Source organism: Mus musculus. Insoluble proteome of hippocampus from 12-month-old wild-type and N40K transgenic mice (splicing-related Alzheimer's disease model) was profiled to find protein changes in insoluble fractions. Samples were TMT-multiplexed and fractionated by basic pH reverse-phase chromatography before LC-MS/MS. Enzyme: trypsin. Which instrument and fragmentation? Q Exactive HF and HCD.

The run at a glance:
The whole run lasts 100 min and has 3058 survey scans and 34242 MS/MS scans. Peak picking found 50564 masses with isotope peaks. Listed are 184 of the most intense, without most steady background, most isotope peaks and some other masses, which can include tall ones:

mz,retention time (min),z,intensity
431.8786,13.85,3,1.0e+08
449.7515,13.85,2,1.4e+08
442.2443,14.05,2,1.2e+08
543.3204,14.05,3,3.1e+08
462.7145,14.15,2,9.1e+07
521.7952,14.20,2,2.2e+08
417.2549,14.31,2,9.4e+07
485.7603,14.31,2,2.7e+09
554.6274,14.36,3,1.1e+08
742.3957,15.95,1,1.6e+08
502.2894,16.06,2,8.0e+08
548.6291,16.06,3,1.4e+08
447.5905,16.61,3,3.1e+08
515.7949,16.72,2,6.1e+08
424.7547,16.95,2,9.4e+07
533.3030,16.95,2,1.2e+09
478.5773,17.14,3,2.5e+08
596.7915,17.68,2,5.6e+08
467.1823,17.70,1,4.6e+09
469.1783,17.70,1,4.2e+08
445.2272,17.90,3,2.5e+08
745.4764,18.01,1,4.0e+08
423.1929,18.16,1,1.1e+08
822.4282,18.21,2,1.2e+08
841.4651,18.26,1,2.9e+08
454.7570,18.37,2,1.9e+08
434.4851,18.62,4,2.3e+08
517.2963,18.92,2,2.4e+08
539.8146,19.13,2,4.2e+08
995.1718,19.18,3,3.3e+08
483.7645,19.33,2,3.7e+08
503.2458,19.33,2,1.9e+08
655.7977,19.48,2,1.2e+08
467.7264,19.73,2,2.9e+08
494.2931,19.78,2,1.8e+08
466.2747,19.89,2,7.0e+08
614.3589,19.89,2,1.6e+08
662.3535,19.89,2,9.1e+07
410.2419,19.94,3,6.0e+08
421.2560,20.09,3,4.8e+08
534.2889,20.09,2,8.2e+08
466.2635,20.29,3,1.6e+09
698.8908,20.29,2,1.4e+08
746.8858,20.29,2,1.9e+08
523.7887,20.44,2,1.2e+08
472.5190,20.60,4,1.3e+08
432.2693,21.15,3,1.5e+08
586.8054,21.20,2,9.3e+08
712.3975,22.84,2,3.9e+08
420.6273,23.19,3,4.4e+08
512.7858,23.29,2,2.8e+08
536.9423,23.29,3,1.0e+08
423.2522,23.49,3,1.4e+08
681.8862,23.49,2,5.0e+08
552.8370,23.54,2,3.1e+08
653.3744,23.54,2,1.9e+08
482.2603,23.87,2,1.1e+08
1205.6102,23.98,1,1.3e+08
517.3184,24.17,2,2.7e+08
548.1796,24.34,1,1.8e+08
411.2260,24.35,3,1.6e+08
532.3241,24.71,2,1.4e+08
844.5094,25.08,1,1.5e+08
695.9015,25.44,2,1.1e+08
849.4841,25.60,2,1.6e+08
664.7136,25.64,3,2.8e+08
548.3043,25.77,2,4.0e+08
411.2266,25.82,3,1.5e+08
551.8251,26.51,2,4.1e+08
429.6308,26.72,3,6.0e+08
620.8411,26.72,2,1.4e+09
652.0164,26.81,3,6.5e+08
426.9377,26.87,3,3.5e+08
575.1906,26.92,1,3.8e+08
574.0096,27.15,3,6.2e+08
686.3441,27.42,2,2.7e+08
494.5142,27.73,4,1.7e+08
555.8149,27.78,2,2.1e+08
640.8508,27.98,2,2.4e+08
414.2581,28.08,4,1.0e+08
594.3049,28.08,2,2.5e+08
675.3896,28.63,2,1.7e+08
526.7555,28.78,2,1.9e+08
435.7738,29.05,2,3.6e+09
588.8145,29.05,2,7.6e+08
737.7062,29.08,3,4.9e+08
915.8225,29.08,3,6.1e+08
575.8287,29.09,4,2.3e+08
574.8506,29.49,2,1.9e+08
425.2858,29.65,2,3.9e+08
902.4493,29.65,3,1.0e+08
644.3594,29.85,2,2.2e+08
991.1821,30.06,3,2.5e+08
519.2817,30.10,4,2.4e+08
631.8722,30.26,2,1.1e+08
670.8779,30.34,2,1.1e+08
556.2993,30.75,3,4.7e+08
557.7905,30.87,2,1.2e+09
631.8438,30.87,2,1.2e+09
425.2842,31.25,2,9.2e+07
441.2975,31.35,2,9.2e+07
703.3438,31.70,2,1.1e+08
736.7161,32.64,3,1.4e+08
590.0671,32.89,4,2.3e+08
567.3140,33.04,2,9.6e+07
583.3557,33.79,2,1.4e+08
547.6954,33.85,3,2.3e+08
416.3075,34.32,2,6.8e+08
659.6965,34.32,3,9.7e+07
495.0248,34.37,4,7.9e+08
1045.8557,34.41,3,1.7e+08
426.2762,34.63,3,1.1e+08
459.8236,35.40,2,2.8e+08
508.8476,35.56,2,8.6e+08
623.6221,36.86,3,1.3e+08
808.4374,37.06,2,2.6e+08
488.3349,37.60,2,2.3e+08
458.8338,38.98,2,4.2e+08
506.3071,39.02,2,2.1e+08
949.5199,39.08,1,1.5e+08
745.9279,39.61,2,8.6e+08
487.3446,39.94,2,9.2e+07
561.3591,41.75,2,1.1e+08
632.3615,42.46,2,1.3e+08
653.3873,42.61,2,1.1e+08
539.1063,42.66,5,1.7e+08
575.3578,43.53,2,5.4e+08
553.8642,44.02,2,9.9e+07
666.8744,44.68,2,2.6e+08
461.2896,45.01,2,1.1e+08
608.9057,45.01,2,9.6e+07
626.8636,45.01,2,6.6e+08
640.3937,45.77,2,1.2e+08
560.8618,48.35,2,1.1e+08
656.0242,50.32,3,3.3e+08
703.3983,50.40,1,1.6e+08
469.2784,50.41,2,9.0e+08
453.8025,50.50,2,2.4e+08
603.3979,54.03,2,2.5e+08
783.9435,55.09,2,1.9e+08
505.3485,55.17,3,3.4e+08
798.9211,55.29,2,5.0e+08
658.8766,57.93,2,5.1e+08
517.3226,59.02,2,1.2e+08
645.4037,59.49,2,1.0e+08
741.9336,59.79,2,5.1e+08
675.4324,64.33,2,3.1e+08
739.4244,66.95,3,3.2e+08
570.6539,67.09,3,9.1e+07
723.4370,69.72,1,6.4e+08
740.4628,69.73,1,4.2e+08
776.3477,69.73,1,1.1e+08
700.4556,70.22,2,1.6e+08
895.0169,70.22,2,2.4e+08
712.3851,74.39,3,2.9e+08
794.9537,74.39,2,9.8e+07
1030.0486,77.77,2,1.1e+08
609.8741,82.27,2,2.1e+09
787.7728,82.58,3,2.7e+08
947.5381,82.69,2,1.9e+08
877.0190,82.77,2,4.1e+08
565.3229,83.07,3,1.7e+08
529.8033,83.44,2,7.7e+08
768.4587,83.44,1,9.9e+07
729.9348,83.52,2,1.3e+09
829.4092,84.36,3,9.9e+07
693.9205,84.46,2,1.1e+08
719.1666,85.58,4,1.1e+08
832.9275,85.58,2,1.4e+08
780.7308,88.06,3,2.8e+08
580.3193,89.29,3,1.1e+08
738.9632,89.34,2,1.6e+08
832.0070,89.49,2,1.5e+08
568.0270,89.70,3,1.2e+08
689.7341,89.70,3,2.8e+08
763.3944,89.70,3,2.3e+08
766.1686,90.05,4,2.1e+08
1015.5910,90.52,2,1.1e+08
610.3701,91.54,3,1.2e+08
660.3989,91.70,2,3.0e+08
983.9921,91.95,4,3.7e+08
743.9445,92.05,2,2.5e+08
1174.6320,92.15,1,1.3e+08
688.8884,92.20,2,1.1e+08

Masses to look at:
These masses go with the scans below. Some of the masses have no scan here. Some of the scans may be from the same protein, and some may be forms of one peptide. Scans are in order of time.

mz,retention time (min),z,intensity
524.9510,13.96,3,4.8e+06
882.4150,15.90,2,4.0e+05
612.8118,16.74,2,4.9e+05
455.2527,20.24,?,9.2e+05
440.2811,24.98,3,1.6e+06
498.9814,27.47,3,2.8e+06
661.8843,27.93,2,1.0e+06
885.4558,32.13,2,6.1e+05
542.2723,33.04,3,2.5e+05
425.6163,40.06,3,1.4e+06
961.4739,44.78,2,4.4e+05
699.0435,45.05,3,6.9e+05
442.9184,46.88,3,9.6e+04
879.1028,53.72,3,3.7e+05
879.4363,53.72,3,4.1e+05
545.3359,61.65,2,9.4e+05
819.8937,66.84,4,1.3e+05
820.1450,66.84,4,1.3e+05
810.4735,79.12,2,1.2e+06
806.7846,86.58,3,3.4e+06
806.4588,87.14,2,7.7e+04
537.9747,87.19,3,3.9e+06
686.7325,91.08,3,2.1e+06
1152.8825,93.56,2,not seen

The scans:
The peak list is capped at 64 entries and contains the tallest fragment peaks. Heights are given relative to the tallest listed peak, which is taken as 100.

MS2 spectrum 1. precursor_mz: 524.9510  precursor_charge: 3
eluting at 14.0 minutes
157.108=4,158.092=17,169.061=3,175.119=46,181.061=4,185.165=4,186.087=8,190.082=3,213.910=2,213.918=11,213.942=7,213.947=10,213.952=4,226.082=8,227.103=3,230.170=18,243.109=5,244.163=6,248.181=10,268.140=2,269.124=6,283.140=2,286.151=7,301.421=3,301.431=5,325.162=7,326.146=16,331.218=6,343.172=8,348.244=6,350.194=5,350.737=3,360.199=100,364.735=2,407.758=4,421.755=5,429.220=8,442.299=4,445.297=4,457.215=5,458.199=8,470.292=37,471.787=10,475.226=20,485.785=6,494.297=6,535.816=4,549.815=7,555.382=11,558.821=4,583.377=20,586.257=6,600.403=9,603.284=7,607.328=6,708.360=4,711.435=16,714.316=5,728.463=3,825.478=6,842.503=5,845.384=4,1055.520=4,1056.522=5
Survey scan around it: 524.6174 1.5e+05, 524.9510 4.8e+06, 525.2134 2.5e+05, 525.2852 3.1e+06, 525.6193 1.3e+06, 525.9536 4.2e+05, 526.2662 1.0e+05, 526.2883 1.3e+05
Explained peaks:
* 157.108 = y1-H2O
* 158.092 = y1-NH3
* 175.119 = y1
* 186.087 = GQ internal
* 230.170 = cleaved tag
* 243.109 = QN internal
* 244.163 = b2 2+
* 286.151 = y2-NH3
* 331.218 = b1
* 343.172 = y3-NH3
* 360.199 = y3
* 364.735 = b4 2+
* 421.755 = b5 2+
* 457.215 = y4-H2O
* 458.199 = y4-NH3
* 470.292 = b2-NH3
* 475.226 = y4
* 485.785 = b6 2+
* 549.815 = b7 2+
* 583.377 = b3-NH3
* 586.257 = y5-NH3
* 600.403 = b3
* 603.284 = y5
* 607.328 = b8 2+
* 711.435 = b4-NH3
* 714.316 = y6-NH3
* 728.463 = b4
* 825.478 = b5-NH3
* 842.503 = b5
* 845.384 = y7
Match: [+229.1629]-TRLQNQQN[+0.9840]GQR (confidence 99%)

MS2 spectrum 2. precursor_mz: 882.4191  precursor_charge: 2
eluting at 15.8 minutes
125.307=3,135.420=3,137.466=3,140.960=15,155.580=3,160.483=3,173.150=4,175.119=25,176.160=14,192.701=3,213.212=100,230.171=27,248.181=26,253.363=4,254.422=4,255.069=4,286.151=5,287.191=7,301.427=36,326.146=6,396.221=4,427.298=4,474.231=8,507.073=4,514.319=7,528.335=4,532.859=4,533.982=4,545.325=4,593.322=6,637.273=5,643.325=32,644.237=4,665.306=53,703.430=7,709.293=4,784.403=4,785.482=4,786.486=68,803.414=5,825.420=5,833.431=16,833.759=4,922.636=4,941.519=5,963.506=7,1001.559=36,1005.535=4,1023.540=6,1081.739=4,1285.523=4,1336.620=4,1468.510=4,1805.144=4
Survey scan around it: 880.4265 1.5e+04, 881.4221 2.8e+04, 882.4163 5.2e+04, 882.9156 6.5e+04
Explained peaks: nothing assigned
Match: not identified

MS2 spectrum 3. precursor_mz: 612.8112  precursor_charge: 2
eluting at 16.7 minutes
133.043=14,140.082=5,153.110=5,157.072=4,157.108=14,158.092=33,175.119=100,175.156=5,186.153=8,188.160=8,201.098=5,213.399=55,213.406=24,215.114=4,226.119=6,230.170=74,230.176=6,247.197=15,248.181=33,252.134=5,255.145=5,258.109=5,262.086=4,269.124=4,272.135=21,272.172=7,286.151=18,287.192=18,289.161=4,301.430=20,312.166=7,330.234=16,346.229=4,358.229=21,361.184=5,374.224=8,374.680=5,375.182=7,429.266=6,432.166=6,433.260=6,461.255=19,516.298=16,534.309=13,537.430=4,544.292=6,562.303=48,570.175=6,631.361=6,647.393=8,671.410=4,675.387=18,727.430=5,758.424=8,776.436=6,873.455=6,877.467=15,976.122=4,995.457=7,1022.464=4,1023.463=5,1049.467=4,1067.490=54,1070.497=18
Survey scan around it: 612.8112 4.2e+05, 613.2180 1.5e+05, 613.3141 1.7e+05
Explained peaks:
* 133.043 = immonium C(cam)
* 157.108 = y1-H2O
* 158.092 = y1-NH3
* 175.119 = y1
* 230.170 = cleaved tag
* 272.135 = y2-NH3
* 287.192 = b1
* 289.161 = y2
* 346.229 = a2
* 374.224 = b2
* 432.166 = y3-NH3
* 433.260 = a3
* 461.255 = b3
* 534.309 = a4
* 544.292 = b4-H2O
* 562.303 = b4
* 647.393 = a5
* 675.387 = b5
* 758.424 = b6-H2O
* 776.436 = b6
Match: [+229.1629]-GSSTITC[+57.0215]NR (confidence 90%)

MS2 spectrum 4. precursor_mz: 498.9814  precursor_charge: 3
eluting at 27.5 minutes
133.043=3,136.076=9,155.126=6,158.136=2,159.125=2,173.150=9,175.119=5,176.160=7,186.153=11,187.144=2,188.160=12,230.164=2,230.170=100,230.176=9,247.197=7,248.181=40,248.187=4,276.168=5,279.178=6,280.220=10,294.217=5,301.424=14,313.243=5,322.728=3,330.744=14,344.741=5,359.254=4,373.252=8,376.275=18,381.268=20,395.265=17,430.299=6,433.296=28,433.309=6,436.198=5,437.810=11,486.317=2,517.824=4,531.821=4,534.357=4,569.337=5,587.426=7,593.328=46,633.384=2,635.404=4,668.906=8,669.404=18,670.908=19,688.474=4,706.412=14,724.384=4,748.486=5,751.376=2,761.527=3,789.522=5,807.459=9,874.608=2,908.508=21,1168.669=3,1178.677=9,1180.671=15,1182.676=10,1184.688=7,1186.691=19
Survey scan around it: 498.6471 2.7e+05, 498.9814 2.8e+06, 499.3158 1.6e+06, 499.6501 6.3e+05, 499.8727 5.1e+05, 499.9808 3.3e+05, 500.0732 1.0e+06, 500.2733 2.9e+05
Explained peaks:
* 133.043 = immonium C(cam)
* 230.170 = cleaved tag
* 294.217 = b1 2+
* 344.741 = b2 2+
* 376.275 = y1
* 395.265 = b3 2+
* 433.296 = y2
* 531.821 = b5 2+
* 587.426 = b1
* 593.328 = y3
* 688.474 = b2
* 706.412 = y4
* 761.527 = a3
* 789.522 = b3
* 807.459 = y5
* 908.508 = y6
Match: [+229.1629]-K[+229.1629]TTIC[+57.0215]GK[+229.1629] (confidence 99%)

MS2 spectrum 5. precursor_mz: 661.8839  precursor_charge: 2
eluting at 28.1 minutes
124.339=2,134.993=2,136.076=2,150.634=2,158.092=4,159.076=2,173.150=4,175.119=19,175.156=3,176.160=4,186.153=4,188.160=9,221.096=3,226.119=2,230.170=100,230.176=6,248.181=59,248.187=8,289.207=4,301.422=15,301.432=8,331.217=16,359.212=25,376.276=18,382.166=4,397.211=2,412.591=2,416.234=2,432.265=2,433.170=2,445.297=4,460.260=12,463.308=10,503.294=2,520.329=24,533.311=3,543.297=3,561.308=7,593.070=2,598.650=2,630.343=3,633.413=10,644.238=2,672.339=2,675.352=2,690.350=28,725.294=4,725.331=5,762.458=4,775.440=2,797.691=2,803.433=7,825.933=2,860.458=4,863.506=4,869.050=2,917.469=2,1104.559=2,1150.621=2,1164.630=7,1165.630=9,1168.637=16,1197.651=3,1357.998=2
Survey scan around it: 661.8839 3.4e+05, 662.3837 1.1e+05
Explained peaks:
* 230.170 = cleaved tag
* 331.217 = a1
* 359.212 = b1
* 376.276 = y1
* 432.265 = a2
* 445.297 = y2-H2O
* 460.260 = b2
* 463.308 = y2
* 520.329 = y3
* 533.311 = a3
* 543.297 = b3-H2O
* 561.308 = b3
* 633.413 = y4
* 672.339 = b4-H2O
* 690.350 = b4
* 762.458 = y5
* 775.440 = a5
* 803.433 = b5
* 860.458 = b6
* 863.506 = y6
Match: [+229.1629]-ETTELGSK[+229.1629] (confidence 99%)

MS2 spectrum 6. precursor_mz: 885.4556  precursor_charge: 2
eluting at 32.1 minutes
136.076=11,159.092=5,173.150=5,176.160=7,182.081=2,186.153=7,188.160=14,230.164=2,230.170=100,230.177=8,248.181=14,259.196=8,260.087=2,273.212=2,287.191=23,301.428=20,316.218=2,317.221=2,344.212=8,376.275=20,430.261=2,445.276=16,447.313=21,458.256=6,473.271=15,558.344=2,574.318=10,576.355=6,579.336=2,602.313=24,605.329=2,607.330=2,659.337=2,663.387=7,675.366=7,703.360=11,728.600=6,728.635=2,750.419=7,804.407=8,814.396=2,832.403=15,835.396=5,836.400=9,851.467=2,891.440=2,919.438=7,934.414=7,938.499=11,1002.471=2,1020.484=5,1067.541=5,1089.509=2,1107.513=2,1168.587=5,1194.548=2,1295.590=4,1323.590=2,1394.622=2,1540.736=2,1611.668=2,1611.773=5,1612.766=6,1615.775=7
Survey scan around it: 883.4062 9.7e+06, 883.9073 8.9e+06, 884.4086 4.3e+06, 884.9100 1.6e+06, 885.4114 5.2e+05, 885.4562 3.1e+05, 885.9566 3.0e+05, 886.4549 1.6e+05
Explained peaks:
* 159.092 = immonium W
* 230.170 = cleaved tag
* 259.196 = a1
* 287.191 = b1
* 376.275 = y1
* 445.276 = a2
* 447.313 = y2
* 473.271 = b2
* 558.344 = y3-H2O
* 574.318 = a3
* 576.355 = y3
* 602.313 = b3
* 663.387 = y4
* 675.366 = a4
* 703.360 = b4
* 750.419 = y5
* 804.407 = a5
* 814.396 = b5-H2O
* 832.403 = b5
* 851.467 = y6
* 891.440 = a6
* 919.438 = b6
* 938.499 = y7
* 1002.471 = b7-H2O
* 1020.484 = b7
* 1067.541 = y8
* 1089.509 = b8-H2O
* 1107.513 = b8
* 1168.587 = y9
* 1194.548 = b9
* 1295.590 = a10
* 1323.590 = b10
* 1394.622 = b11
Match: [+229.1629]-GWETESTSSEAK[+229.1629] (confidence 99%)

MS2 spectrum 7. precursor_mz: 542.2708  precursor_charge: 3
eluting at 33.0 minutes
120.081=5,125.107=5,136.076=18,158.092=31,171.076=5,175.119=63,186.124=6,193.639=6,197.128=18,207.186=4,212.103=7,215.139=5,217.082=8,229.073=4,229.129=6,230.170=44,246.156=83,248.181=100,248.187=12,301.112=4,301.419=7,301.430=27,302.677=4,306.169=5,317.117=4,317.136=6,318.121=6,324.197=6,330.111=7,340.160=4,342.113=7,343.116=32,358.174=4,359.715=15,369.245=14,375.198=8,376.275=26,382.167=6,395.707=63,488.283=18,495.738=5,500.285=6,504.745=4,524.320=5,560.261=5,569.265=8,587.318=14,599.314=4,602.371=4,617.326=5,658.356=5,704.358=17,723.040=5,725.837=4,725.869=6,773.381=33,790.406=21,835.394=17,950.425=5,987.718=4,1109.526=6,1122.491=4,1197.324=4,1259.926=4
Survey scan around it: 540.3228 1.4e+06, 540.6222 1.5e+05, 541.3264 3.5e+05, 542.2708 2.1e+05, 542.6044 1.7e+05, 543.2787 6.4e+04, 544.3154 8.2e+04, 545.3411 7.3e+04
Explained peaks:
* 158.092 = y1-NH3
* 175.119 = y1
* 193.639 = b1 2+
* 217.082 = SE internal
* 229.129 = y2-NH3
* 230.170 = cleaved tag
* 246.156 = y2
* 302.677 = b3 2+
* 358.174 = y3-NH3
* 375.198 = y3
* 395.707 = b5 2+
* 488.283 = y4
* 495.738 = b7-H2O 2+
* 500.285 = b2-NH3
* 504.745 = b7 2+
* 560.261 = b8-H2O 2+
* 569.265 = b8 2+
* 587.318 = b3-NH3
* 599.314 = y5-H2O
* 617.326 = y5
* 658.356 = b4-NH3
* 704.358 = y6
* 773.381 = b5-NH3
* 790.406 = b5
* 835.394 = y7
* 950.425 = y8
Match: [+229.1629]-RMSADMSEIEAR (confidence 99%)

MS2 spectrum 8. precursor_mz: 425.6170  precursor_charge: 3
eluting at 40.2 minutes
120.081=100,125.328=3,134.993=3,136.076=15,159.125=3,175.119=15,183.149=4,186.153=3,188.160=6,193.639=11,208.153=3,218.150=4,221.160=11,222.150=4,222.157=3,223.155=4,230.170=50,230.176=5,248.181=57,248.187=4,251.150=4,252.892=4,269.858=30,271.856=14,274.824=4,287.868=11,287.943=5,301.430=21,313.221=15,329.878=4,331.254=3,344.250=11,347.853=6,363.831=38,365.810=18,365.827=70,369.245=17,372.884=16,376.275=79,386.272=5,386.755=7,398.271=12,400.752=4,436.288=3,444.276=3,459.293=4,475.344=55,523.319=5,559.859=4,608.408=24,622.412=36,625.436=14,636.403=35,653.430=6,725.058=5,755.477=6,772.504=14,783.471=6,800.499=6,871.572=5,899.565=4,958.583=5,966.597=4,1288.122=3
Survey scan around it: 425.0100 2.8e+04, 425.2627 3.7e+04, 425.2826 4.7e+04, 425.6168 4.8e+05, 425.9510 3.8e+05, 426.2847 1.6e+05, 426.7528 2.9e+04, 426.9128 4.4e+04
Explained peaks:
* 120.081 = immonium F
* 193.639 = b1 2+
* 222.150 = b2 2+
* 230.170 = cleaved tag
* 376.275 = y1
* 386.272 = b1
* 400.752 = b5 2+
* 475.344 = y2
* 523.319 = b3-NH3
* 622.412 = y3
* 625.436 = a4
* 636.403 = b4-NH3
* 653.430 = b4
* 772.504 = a5
* 783.471 = b5-NH3
* 800.499 = b5
* 871.572 = a6
* 899.565 = b6
Match: [+229.1629]-RGPIFVK[+229.1629] (confidence 98%)

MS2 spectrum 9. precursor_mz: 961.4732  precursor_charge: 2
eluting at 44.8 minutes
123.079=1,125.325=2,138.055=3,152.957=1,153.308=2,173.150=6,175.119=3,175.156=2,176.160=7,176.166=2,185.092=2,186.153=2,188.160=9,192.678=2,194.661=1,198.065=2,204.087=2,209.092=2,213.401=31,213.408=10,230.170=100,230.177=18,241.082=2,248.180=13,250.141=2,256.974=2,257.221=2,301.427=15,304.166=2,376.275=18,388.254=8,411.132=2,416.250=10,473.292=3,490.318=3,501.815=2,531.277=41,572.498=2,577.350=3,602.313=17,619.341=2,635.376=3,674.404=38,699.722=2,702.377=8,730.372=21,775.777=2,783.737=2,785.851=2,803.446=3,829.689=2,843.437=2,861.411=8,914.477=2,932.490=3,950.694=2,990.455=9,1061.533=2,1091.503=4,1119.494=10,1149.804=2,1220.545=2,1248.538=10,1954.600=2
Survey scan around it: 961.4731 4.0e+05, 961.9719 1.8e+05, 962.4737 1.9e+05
Explained peaks:
* 185.092 = PS internal
* 230.170 = cleaved tag
* 376.275 = y1
* 388.254 = a1
* 416.250 = b1
* 473.292 = y2-NH3
* 490.318 = y2
* 531.277 = b2
* 577.350 = y3
* 602.313 = b3
* 674.404 = y4
* 702.377 = a4
* 730.372 = b4
* 803.446 = y5
* 861.411 = b5
* 914.477 = y6-H2O
* 932.490 = y6
* 990.455 = b6
* 1061.533 = y7
* 1091.503 = a7
* 1119.494 = b7
* 1220.545 = a8
* 1248.538 = b8
Match: [+229.1629]-WDAQMEEEPSNK[+229.1629] (confidence 99%)

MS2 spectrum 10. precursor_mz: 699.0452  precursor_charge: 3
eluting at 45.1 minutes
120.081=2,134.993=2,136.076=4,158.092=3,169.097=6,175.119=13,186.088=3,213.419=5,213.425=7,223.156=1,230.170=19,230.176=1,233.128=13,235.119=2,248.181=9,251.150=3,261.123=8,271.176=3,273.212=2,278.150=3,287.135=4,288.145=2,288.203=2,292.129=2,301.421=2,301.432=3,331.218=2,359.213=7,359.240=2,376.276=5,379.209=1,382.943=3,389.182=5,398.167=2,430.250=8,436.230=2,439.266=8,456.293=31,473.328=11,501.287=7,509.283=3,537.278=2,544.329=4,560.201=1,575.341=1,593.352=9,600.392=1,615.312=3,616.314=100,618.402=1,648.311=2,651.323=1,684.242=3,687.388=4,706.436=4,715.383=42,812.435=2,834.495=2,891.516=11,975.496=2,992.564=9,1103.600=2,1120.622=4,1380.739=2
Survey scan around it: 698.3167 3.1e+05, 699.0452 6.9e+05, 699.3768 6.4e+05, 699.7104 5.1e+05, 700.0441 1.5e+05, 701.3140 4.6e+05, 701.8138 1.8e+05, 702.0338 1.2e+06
Explained peaks:
* 136.076 = immonium Y
* 158.092 = y1-NH3
* 169.097 = PA internal
* 175.119 = y1
* 186.088 = GQ internal
* 223.156 = LH-CO internal
* 230.170 = cleaved tag
* 233.128 = PY-CO internal
* 235.119 = HP internal
* 251.150 = LH internal
* 261.123 = PY internal
* 271.176 = y2-NH3
* 287.135 = QTG internal
* 288.203 = y2
* 292.129 = YQ internal
* 331.218 = a1
* 359.213 = b1
* 359.240 = y3
* 379.209 = QLH internal
* 389.182 = PYQ internal
* 430.250 = b2
* 436.230 = GQLH internal
* 439.266 = y4-NH3
* 456.293 = y4
* 501.287 = b3
* 593.352 = y5
* 616.314 = b4
* 687.388 = a5
* 706.436 = y6
* 715.383 = b5
* 812.435 = b6
* 834.495 = y7
* 891.516 = y8
* 975.496 = b7
* 992.564 = y9
* 1103.600 = y10-NH3
* 1120.622 = y10
* 1380.739 = y12
Match: [+229.1629]-EAADVPYQTGQLHPAIR (confidence 99%)

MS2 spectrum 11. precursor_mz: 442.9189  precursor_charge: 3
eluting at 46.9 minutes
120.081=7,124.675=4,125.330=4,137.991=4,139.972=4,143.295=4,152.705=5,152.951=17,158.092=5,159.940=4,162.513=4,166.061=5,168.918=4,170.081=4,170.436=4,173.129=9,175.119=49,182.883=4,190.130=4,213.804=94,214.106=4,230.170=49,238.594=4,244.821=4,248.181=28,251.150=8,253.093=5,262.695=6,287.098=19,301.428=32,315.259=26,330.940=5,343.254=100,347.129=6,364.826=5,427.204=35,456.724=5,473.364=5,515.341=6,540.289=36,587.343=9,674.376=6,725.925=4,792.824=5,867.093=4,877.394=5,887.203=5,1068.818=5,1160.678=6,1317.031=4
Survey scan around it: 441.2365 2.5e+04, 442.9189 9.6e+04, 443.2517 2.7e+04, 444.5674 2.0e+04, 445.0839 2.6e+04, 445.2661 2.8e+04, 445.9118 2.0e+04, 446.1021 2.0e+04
Explained peaks:
* 158.092 = y1-NH3
* 175.119 = y1
* 214.106 = y3 2+
* 230.170 = cleaved tag
* 315.259 = a1
* 343.254 = b1
* 427.204 = y3
* 540.289 = y4
* 587.343 = b3
* 674.376 = b4
Match: [+229.1629]-LPM[+15.9949]SLLHDR (confidence 99%)

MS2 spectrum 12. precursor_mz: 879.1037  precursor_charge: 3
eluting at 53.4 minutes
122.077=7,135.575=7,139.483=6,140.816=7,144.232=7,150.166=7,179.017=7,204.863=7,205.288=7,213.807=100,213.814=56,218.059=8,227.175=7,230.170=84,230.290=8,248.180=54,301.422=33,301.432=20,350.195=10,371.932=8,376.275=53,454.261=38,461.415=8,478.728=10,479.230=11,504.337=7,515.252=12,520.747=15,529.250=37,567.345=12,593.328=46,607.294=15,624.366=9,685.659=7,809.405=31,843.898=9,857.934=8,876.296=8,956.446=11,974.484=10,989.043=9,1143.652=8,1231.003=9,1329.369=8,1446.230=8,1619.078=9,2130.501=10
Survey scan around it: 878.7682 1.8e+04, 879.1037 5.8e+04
Explained peaks:
* 230.170 = cleaved tag
* 376.275 = y1
* 454.261 = b2
* 478.728 = b7 2+
* 479.230 = b7 2+ 13C
* 529.250 = b8 2+
* 567.345 = b3
* 593.328 = y3
* 607.294 = b10 2+
* 624.366 = b4
* 809.405 = y5
* 956.446 = b7
Match: [+229.1629]-SHLGC[+57.0215]GDTVGLIEEQSEGC[+57.0215]K[+229.1629] via the M+1 peak (confidence 90%)

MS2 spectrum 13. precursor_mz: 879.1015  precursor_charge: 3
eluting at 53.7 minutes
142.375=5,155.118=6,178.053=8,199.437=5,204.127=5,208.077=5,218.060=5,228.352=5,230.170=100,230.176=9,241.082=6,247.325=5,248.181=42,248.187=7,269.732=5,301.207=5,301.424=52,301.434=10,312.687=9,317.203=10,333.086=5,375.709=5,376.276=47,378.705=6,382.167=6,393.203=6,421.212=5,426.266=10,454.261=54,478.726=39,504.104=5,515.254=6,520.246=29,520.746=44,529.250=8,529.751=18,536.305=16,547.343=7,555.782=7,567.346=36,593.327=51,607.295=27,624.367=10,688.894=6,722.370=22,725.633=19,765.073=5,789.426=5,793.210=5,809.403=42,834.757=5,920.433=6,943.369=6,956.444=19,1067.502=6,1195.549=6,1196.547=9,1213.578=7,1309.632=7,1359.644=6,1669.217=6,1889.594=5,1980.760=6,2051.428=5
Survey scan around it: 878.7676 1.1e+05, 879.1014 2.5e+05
Explained peaks:
* 218.060 = GC[+57.0215] internal
* 230.170 = cleaved tag
* 312.687 = b4 2+
* 317.203 = b1
* 333.086 = C[+57.0215]GD internal
* 376.276 = y1
* 421.212 = b6 2+
* 426.266 = a2
* 454.261 = b2
* 478.726 = b7 2+
* 520.246 = b8-H2O 2+
* 520.746 = b8-H2O 2+ 13C
* 529.250 = b8 2+
* 529.751 = b8 2+ 13C
* 536.305 = y2
* 567.346 = b3
* 593.327 = y3
* 607.295 = b10 2+
* 624.367 = b4
* 722.370 = y4
* 809.403 = y5
* 920.433 = y6-NH3
* 956.444 = b7
* 1195.549 = y8
* 1196.547 = y8 13C
* 1213.578 = b10
Match: [+229.1629]-SHLGC[+57.0215]GDTVGLIEEQSEGC[+57.0215]K[+229.1629] via the M+1 peak (confidence 85%)

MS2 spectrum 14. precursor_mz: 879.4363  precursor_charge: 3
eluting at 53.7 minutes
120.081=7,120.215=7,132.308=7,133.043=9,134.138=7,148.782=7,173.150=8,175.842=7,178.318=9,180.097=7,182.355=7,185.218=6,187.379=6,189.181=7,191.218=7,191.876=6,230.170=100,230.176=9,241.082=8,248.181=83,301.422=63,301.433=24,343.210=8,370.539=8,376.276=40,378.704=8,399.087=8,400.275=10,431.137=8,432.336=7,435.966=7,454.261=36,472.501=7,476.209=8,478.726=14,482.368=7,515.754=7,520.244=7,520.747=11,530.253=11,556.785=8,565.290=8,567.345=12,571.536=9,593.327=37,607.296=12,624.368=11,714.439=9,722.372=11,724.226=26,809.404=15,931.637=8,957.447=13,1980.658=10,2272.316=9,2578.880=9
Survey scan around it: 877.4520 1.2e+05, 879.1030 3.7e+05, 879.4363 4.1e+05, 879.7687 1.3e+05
Explained peaks:
* 133.043 = immonium C(cam)
* 230.170 = cleaved tag
* 376.276 = y1
* 454.261 = b2
* 478.726 = b7 2+
* 520.244 = b8-H2O 2+
* 520.747 = b8-H2O 2+ 13C
* 567.345 = b3
* 593.327 = y3
* 607.296 = b10 2+
* 624.368 = b4
* 722.372 = y4
* 809.404 = y5
Match: [+229.1629]-SHLGC[+57.0215]GDTVGLIEEQSEGC[+57.0215]K[+229.1629] via the M+2 peak (confidence 80%) or [+229.1629]-SHLGC[+57.0215]GDTVGLIEEQ[+0.9840]SEGC[+57.0215]K[+229.1629] via the M+1 peak (confidence 5%)

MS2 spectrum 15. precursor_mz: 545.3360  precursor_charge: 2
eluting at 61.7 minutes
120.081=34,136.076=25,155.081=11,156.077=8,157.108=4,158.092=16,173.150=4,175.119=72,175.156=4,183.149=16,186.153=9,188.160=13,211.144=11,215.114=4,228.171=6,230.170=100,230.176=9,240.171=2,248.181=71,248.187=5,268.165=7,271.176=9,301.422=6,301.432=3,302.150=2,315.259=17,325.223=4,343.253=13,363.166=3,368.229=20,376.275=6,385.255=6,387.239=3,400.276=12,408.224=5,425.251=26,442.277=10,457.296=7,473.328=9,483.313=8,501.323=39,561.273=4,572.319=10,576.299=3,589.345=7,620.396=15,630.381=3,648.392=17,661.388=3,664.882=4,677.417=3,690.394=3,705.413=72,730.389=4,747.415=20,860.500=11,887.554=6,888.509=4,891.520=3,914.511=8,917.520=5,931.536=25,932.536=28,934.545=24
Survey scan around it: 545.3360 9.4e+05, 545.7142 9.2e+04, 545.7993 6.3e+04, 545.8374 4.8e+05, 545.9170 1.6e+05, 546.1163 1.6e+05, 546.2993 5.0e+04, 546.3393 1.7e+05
Explained peaks:
* 120.081 = immonium F
* 155.081 = GP internal
* 157.108 = y1-H2O
* 158.092 = y1-NH3
* 175.119 = y1
* 183.149 = PL-CO internal
* 211.144 = PL internal
* 230.170 = cleaved tag
* 268.165 = GPL internal
* 271.176 = y2-NH3
* 302.150 = FGP internal
* 315.259 = a1
* 343.253 = b1
* 363.166 = GTFG internal
* 368.229 = y3-NH3
* 385.255 = y3
* 400.276 = b2
* 425.251 = y4-NH3
* 442.277 = y4
* 473.328 = a3
* 483.313 = b3-H2O
* 501.323 = b3
* 572.319 = y5-NH3
* 589.345 = y5
* 620.396 = a4
* 630.381 = b4-H2O
* 648.392 = b4
* 677.417 = a5
* 690.394 = y6
* 705.413 = b5
* 730.389 = y7-NH3
* 747.415 = y7
Match: [+229.1629]-LGTFGPLR (confidence 99%)

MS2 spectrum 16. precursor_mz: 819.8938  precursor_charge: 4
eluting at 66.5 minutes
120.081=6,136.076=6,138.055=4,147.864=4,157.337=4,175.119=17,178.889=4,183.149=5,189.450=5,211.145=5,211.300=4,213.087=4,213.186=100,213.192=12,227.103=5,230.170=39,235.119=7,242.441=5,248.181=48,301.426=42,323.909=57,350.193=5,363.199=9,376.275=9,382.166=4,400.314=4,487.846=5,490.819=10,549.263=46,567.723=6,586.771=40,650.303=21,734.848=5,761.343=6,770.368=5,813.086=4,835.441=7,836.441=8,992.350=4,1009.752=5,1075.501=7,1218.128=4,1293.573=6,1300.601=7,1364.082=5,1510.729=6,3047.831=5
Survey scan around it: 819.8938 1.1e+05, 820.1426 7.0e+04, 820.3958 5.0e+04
Explained peaks:
* 175.119 = y1
* 230.170 = cleaved tag
* 363.199 = y3
* 549.263 = y5
* 650.303 = b8 2+
* 761.343 = y7
* 1075.501 = y11
* 1293.573 = y13
Match: [+229.1629]-ERPPC[+57.0215]WEDPAAHPPLSMGSGLPDGETSR via the M+1 peak (confidence 90%)

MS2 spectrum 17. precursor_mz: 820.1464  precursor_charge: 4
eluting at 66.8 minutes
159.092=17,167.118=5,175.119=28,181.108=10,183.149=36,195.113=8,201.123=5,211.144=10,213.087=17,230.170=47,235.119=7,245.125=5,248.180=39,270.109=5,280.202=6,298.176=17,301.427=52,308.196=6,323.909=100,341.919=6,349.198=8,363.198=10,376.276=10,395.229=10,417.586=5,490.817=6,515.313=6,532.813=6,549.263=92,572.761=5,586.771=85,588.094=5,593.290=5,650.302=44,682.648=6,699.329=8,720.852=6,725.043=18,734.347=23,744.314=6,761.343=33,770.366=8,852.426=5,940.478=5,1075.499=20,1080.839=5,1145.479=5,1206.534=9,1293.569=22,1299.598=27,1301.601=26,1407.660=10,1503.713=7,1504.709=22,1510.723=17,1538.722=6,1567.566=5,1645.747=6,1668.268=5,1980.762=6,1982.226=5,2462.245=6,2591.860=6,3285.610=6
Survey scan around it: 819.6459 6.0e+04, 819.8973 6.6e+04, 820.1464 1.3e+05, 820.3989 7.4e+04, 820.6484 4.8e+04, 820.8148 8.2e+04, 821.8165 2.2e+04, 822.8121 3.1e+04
Explained peaks:
* 159.092 = immonium W
* 175.119 = y1
* 230.170 = cleaved tag
* 245.125 = y2-NH3
* 270.109 = PDG internal
* 298.176 = b3-NH3 2+
* 308.196 = PPL internal
* 363.198 = y3
* 395.229 = PPLS internal
* 515.313 = b2
* 549.263 = y5
* 650.302 = b8 2+
* 734.347 = b10 2+
* 744.314 = y7-NH3
* 761.343 = y7
* 852.426 = b5-NH3
* 1075.499 = y11
* 1206.534 = y12
* 1293.569 = y13
* 1299.598 = b8
* 1503.713 = y15
* 1504.709 = y15 13C
* 1510.723 = a11
* 1538.722 = b11
Match: [+229.1629]-ERPPC[+57.0215]WEDPAAHPPLSMGSGLPDGETSR via the M+2 peak (confidence 90%)

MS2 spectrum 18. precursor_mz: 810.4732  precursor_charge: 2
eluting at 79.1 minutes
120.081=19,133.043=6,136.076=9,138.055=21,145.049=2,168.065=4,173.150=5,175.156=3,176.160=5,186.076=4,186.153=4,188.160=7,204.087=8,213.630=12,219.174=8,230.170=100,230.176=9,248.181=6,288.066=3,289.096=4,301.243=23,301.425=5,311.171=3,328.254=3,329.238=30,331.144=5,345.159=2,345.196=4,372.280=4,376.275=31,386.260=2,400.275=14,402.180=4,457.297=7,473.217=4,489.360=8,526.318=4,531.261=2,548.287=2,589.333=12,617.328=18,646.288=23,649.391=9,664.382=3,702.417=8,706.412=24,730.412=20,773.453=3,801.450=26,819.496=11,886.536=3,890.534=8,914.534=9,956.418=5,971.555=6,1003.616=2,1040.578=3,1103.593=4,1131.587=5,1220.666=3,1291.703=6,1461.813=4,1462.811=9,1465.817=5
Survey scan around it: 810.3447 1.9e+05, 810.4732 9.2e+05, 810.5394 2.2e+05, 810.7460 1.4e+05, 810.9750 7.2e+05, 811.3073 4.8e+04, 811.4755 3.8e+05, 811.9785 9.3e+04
Explained peaks:
* 133.043 = immonium C(cam)
* 230.170 = cleaved tag
* 289.096 = AGC[+57.0215] internal
* 301.243 = a1
* 329.238 = b1
* 331.144 = GC[+57.0215]L internal
* 345.159 = C[+57.0215]LA internal
* 372.280 = a2
* 376.275 = y1
* 400.275 = b2
* 402.180 = AGC[+57.0215]L internal
* 457.297 = b3
* 489.360 = y2
* 589.333 = a4
* 617.328 = b4
* 649.391 = y3
* 702.417 = a5
* 706.412 = y4
* 730.412 = b5
* 773.453 = a6
* 801.450 = b6
* 819.496 = y5
* 886.536 = a7
* 890.534 = y6
* 914.534 = b7
* 971.555 = b8
* 1003.616 = y7
* 1103.593 = a9
* 1131.587 = b9
* 1220.666 = y9
* 1291.703 = y10
Match: [+229.1629]-VAGC[+57.0215]LALGC[+57.0215]IK[+229.1629] (confidence 99%)

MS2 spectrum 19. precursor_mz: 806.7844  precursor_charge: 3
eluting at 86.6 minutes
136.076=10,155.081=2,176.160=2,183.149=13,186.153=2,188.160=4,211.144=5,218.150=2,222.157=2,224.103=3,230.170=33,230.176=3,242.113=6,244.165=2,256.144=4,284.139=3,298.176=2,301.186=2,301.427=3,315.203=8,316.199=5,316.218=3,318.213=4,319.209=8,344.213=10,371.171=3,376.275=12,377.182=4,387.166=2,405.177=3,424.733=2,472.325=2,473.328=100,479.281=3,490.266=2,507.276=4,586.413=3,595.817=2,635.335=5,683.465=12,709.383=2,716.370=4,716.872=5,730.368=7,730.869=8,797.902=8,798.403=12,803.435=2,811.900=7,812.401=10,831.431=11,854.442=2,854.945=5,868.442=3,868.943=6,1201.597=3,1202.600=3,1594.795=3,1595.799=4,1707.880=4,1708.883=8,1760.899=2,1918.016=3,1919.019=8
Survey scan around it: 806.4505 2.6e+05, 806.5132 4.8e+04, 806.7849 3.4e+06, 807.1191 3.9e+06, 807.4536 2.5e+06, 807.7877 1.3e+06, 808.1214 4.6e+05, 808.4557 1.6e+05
Explained peaks:
* 136.076 = immonium Y
* 155.081 = PG internal
* 183.149 = LP-CO internal
* 211.144 = LP internal
* 224.103 = SPG-H2O internal
* 230.170 = cleaved tag
* 242.113 = SPG internal
* 256.144 = PW-CO internal
* 284.139 = PW internal
* 316.218 = a1
* 344.213 = b1
* 371.171 = PWS internal
* 376.275 = y1
* 405.177 = PGSY internal
* 424.733 = b5 2+
* 473.328 = y2
* 479.281 = a2
* 507.276 = b2
* 586.413 = y3
* 635.335 = b3
* 683.465 = y4
* 730.368 = b11 2+
* 730.869 = b11 2+ 13C
* 811.900 = b12 2+
* 812.401 = b12 2+ 13C
* 831.431 = b5-NH3
* 868.442 = b13 2+
* 1201.597 = b8-NH3
* 1202.600 = b8-NH3 13C
Match: [+229.1629]-NYQGRPWSPGSYLPIPK[+229.1629] (confidence 99%)

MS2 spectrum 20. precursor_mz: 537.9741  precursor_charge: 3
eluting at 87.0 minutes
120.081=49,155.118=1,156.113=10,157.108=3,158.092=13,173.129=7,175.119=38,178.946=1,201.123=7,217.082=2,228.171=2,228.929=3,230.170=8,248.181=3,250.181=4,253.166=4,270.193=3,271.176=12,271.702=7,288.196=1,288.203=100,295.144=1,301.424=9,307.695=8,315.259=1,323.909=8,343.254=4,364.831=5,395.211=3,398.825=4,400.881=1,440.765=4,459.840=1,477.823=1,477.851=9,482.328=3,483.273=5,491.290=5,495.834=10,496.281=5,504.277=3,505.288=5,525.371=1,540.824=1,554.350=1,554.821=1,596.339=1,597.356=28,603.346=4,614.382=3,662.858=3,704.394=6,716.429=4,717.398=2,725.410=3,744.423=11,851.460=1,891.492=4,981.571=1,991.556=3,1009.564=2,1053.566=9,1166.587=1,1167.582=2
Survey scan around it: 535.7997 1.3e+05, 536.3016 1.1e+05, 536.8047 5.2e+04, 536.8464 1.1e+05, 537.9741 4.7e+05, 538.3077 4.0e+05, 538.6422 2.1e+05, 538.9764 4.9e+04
Explained peaks:
* 120.081 = immonium F
* 157.108 = y1-H2O
* 158.092 = y1-NH3
* 173.129 = TV-CO internal
* 175.119 = y1
* 201.123 = TV internal
* 217.082 = TD internal
* 230.170 = cleaved tag
* 250.181 = b2 2+
* 270.193 = y2-H2O
* 271.176 = y2-NH3
* 288.203 = y2
* 295.144 = FF internal
* 307.695 = b3 2+
* 315.259 = a1
* 343.254 = b1
* 482.328 = b2-NH3
* 496.281 = b6-H2O 2+
* 504.277 = y4
* 505.288 = b6 2+
* 554.821 = b7 2+
* 596.339 = b8-H2O 2+
* 597.356 = b3-NH3
* 603.346 = y5
* 614.382 = b3
* 662.858 = b9 2+
* 704.394 = y6
* 744.423 = b4-NH3
* 851.460 = y7
* 891.492 = b5-NH3
* 981.571 = a6
* 991.556 = b6-H2O
* 1009.564 = b6
Match: [+229.1629]-LRDFFTVTDLR (confidence 99%)

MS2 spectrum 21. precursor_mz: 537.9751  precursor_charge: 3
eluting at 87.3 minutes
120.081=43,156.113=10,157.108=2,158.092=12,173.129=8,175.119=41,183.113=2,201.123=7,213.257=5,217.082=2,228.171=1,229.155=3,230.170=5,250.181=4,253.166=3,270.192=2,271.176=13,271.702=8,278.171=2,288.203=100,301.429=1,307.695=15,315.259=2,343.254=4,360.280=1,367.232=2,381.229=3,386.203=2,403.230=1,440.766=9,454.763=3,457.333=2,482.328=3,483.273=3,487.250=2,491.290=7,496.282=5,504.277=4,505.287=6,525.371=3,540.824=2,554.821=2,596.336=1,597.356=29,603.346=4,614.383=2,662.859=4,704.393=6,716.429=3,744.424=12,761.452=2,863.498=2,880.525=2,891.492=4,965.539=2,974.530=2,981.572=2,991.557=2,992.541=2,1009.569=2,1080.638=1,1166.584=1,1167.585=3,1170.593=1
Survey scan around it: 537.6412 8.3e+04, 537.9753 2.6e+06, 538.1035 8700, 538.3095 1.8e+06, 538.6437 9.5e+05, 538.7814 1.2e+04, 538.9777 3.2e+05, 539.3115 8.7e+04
Same precursor as scan 20 and at about the same time. Recurring here: scan 20's b6 2+, b7 2+, b9 2+, y1, y2, y4, y5 and y6.
Explained peaks:
* 120.081 = immonium F
* 157.108 = y1-H2O
* 158.092 = y1-NH3
* 173.129 = TV-CO internal
* 175.119 = y1
* 183.113 = TV-H2O internal
* 201.123 = TV internal
* 217.082 = TD internal
* 230.170 = cleaved tag
* 250.181 = b2 2+
* 270.192 = y2-H2O
* 271.176 = y2-NH3
* 288.203 = y2
* 307.695 = b3 2+
* 315.259 = a1
* 343.254 = b1
* 381.229 = b4 2+
* 386.203 = y3-NH3
* 403.230 = y3
* 454.763 = b5 2+
* 482.328 = b2-NH3
* 487.250 = y4-NH3
* 496.282 = b6-H2O 2+
* 504.277 = y4
* 505.287 = b6 2+
* 554.821 = b7 2+
* 596.336 = b8-H2O 2+
* 597.356 = b3-NH3
* 603.346 = y5
* 614.383 = b3
* 662.859 = b9 2+
* 704.393 = y6
* 744.424 = b4-NH3
* 761.452 = b4
* 891.492 = b5-NH3
* 981.572 = a6
* 991.557 = b6-H2O
* 992.541 = b6-NH3
* 1009.569 = b6
Match: [+229.1629]-LRDFFTVTDLR (confidence 99%)

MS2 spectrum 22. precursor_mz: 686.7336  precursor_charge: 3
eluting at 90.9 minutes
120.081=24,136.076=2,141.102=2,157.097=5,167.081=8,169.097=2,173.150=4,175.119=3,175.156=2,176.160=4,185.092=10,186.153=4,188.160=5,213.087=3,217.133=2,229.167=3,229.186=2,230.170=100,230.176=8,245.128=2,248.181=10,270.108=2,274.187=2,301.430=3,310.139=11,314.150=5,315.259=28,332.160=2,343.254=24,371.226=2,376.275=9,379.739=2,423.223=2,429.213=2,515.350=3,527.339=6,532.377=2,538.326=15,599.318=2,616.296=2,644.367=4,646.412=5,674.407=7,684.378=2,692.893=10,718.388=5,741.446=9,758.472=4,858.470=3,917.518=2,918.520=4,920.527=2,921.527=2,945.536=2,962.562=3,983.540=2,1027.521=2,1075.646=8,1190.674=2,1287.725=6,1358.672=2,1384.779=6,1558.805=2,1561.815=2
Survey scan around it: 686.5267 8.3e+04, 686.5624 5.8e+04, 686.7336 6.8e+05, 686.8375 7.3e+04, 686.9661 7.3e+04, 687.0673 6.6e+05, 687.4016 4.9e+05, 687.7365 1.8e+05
Explained peaks:
* 120.081 = immonium F
* 157.097 = PS-CO internal
* 167.081 = PS-H2O internal
* 185.092 = PS internal
* 213.087 = PD internal
* 217.133 = FP-CO internal
* 230.170 = cleaved tag
* 245.128 = FP internal
* 310.139 = PPD internal
* 314.150 = PSF-H2O internal
* 315.259 = a1
* 332.160 = PSF internal
* 343.254 = b1
* 371.226 = y4-NH3 2+
* 376.275 = y1
* 379.739 = y4 2+
* 423.223 = PPDL internal
* 429.213 = PSFP internal
* 515.350 = y2-NH3
* 527.339 = b3
* 532.377 = y2
* 538.326 = y7 2+
* 644.367 = y9 2+
* 646.412 = a4
* 674.407 = b4
* 684.378 = y10-NH3 2+
* 692.893 = y10 2+
* 741.446 = y4-NH3
* 758.472 = y4
* 858.470 = y13 2+
* 945.536 = y6-NH3
* 962.562 = y6
* 983.540 = b7
* 1075.646 = y7
* 1190.674 = y8
* 1287.725 = y9
* 1384.779 = y10
Match: [+229.1629]-IPSFPPDLGFPERK[+229.1629] (confidence 99%)

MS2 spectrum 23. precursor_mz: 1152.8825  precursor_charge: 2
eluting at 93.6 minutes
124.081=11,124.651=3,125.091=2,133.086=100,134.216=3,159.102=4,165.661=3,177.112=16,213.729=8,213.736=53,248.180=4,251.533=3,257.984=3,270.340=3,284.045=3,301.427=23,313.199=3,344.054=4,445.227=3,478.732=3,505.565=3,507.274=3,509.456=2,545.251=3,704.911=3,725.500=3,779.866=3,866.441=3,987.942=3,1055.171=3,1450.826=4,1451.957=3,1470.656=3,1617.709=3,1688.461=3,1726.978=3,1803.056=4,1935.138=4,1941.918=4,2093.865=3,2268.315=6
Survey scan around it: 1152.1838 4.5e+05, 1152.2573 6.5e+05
Explained peaks: nothing assigned
Match: none found

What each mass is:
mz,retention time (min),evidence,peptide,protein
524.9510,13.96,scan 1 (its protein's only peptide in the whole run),[+229.1629]-TRLQNQQN[+0.9840]GQR,Slc25a22 (rests on one peptide)
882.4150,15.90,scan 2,unknown,-
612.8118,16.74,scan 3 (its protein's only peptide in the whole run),[+229.1629]-GSSTITC[+57.0215]NR,F13b (rests on one peptide)
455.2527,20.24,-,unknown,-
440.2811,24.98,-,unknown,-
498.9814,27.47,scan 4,[+229.1629]-K[+229.1629]TTIC[+57.0215]GK[+229.1629],Plp1
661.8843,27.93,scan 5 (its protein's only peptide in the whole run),[+229.1629]-ETTELGSK[+229.1629],Astn2 (rests on one peptide)
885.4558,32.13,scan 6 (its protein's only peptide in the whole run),[+229.1629]-GWETESTSSEAK[+229.1629],Usp54 (rests on one peptide)
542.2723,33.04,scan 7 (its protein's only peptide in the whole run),[+229.1629]-RMSADMSEIEAR,Map3k7 (rests on one peptide)
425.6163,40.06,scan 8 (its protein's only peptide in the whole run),[+229.1629]-RGPIFVK[+229.1629],Adcy3 (rests on one peptide)
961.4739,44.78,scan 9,[+229.1629]-WDAQMEEEPSNK[+229.1629],Gnl2
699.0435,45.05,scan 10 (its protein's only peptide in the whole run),[+229.1629]-EAADVPYQTGQLHPAIR,Ptprm (rests on one peptide)
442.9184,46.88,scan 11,[+229.1629]-LPM[+15.9949]SLLHDR,Gnl2
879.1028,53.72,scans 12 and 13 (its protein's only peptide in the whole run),[+229.1629]-SHLGC[+57.0215]GDTVGLIEEQSEGC[+57.0215]K[+229.1629] via the M+1 peak,Tbc1d30 (rests on one peptide)
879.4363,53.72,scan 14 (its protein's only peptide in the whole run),[+229.1629]-SHLGC[+57.0215]GDTVGLIEEQSEGC[+57.0215]K[+229.1629] via the M+2 peak (uncertain),Tbc1d30 (rests on one peptide)
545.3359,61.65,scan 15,[+229.1629]-LGTFGPLR,Ripor1
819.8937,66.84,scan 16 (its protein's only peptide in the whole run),[+229.1629]-ERPPC[+57.0215]WEDPAAHPPLSMGSGLPDGETSR via the M+1 peak,Usp54 (rests on one peptide)
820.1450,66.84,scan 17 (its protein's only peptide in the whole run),[+229.1629]-ERPPC[+57.0215]WEDPAAHPPLSMGSGLPDGETSR via the M+2 peak,Usp54 (rests on one peptide)
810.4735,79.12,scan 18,[+229.1629]-VAGC[+57.0215]LALGC[+57.0215]IK[+229.1629],Ripor1
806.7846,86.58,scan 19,[+229.1629]-NYQGRPWSPGSYLPIPK[+229.1629],Ntng1
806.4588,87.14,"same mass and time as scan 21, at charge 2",[+229.1629]-LRDFFTVTDLR,Ntng1
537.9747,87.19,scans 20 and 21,[+229.1629]-LRDFFTVTDLR,Ntng1
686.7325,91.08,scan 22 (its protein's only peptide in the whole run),[+229.1629]-IPSFPPDLGFPERK[+229.1629],Ndufb7 (rests on one peptide)
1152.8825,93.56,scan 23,unknown,-

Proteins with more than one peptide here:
- Scans 6, 16 and 17: 2 peptides of Ubiquitin carboxyl-terminal hydrolase 54 (Usp54, Q8BL06). These scans cover residues 496-507 and 1143-1170 of its 1588 residues.
- Scans 9 and 11: 2 peptides of Nucleolar GTP-binding protein 2 (Gnl2, Q99LH1). These scans cover residues 116-124 and 658-669 of its 728 residues.
- Scans 15 and 18: 2 peptides of Rho family-interacting cell polarization regulator 1 (Ripor1, Q68FE6). These scans cover residues 917-924 and 1151-1161 of its 1223 residues.
- Scans 19, 20 and 21: 2 peptides of Netrin-G1 (Ntng1, Q8R4G0). These scans cover residues 253-263 and 332-348 of its 539 residues.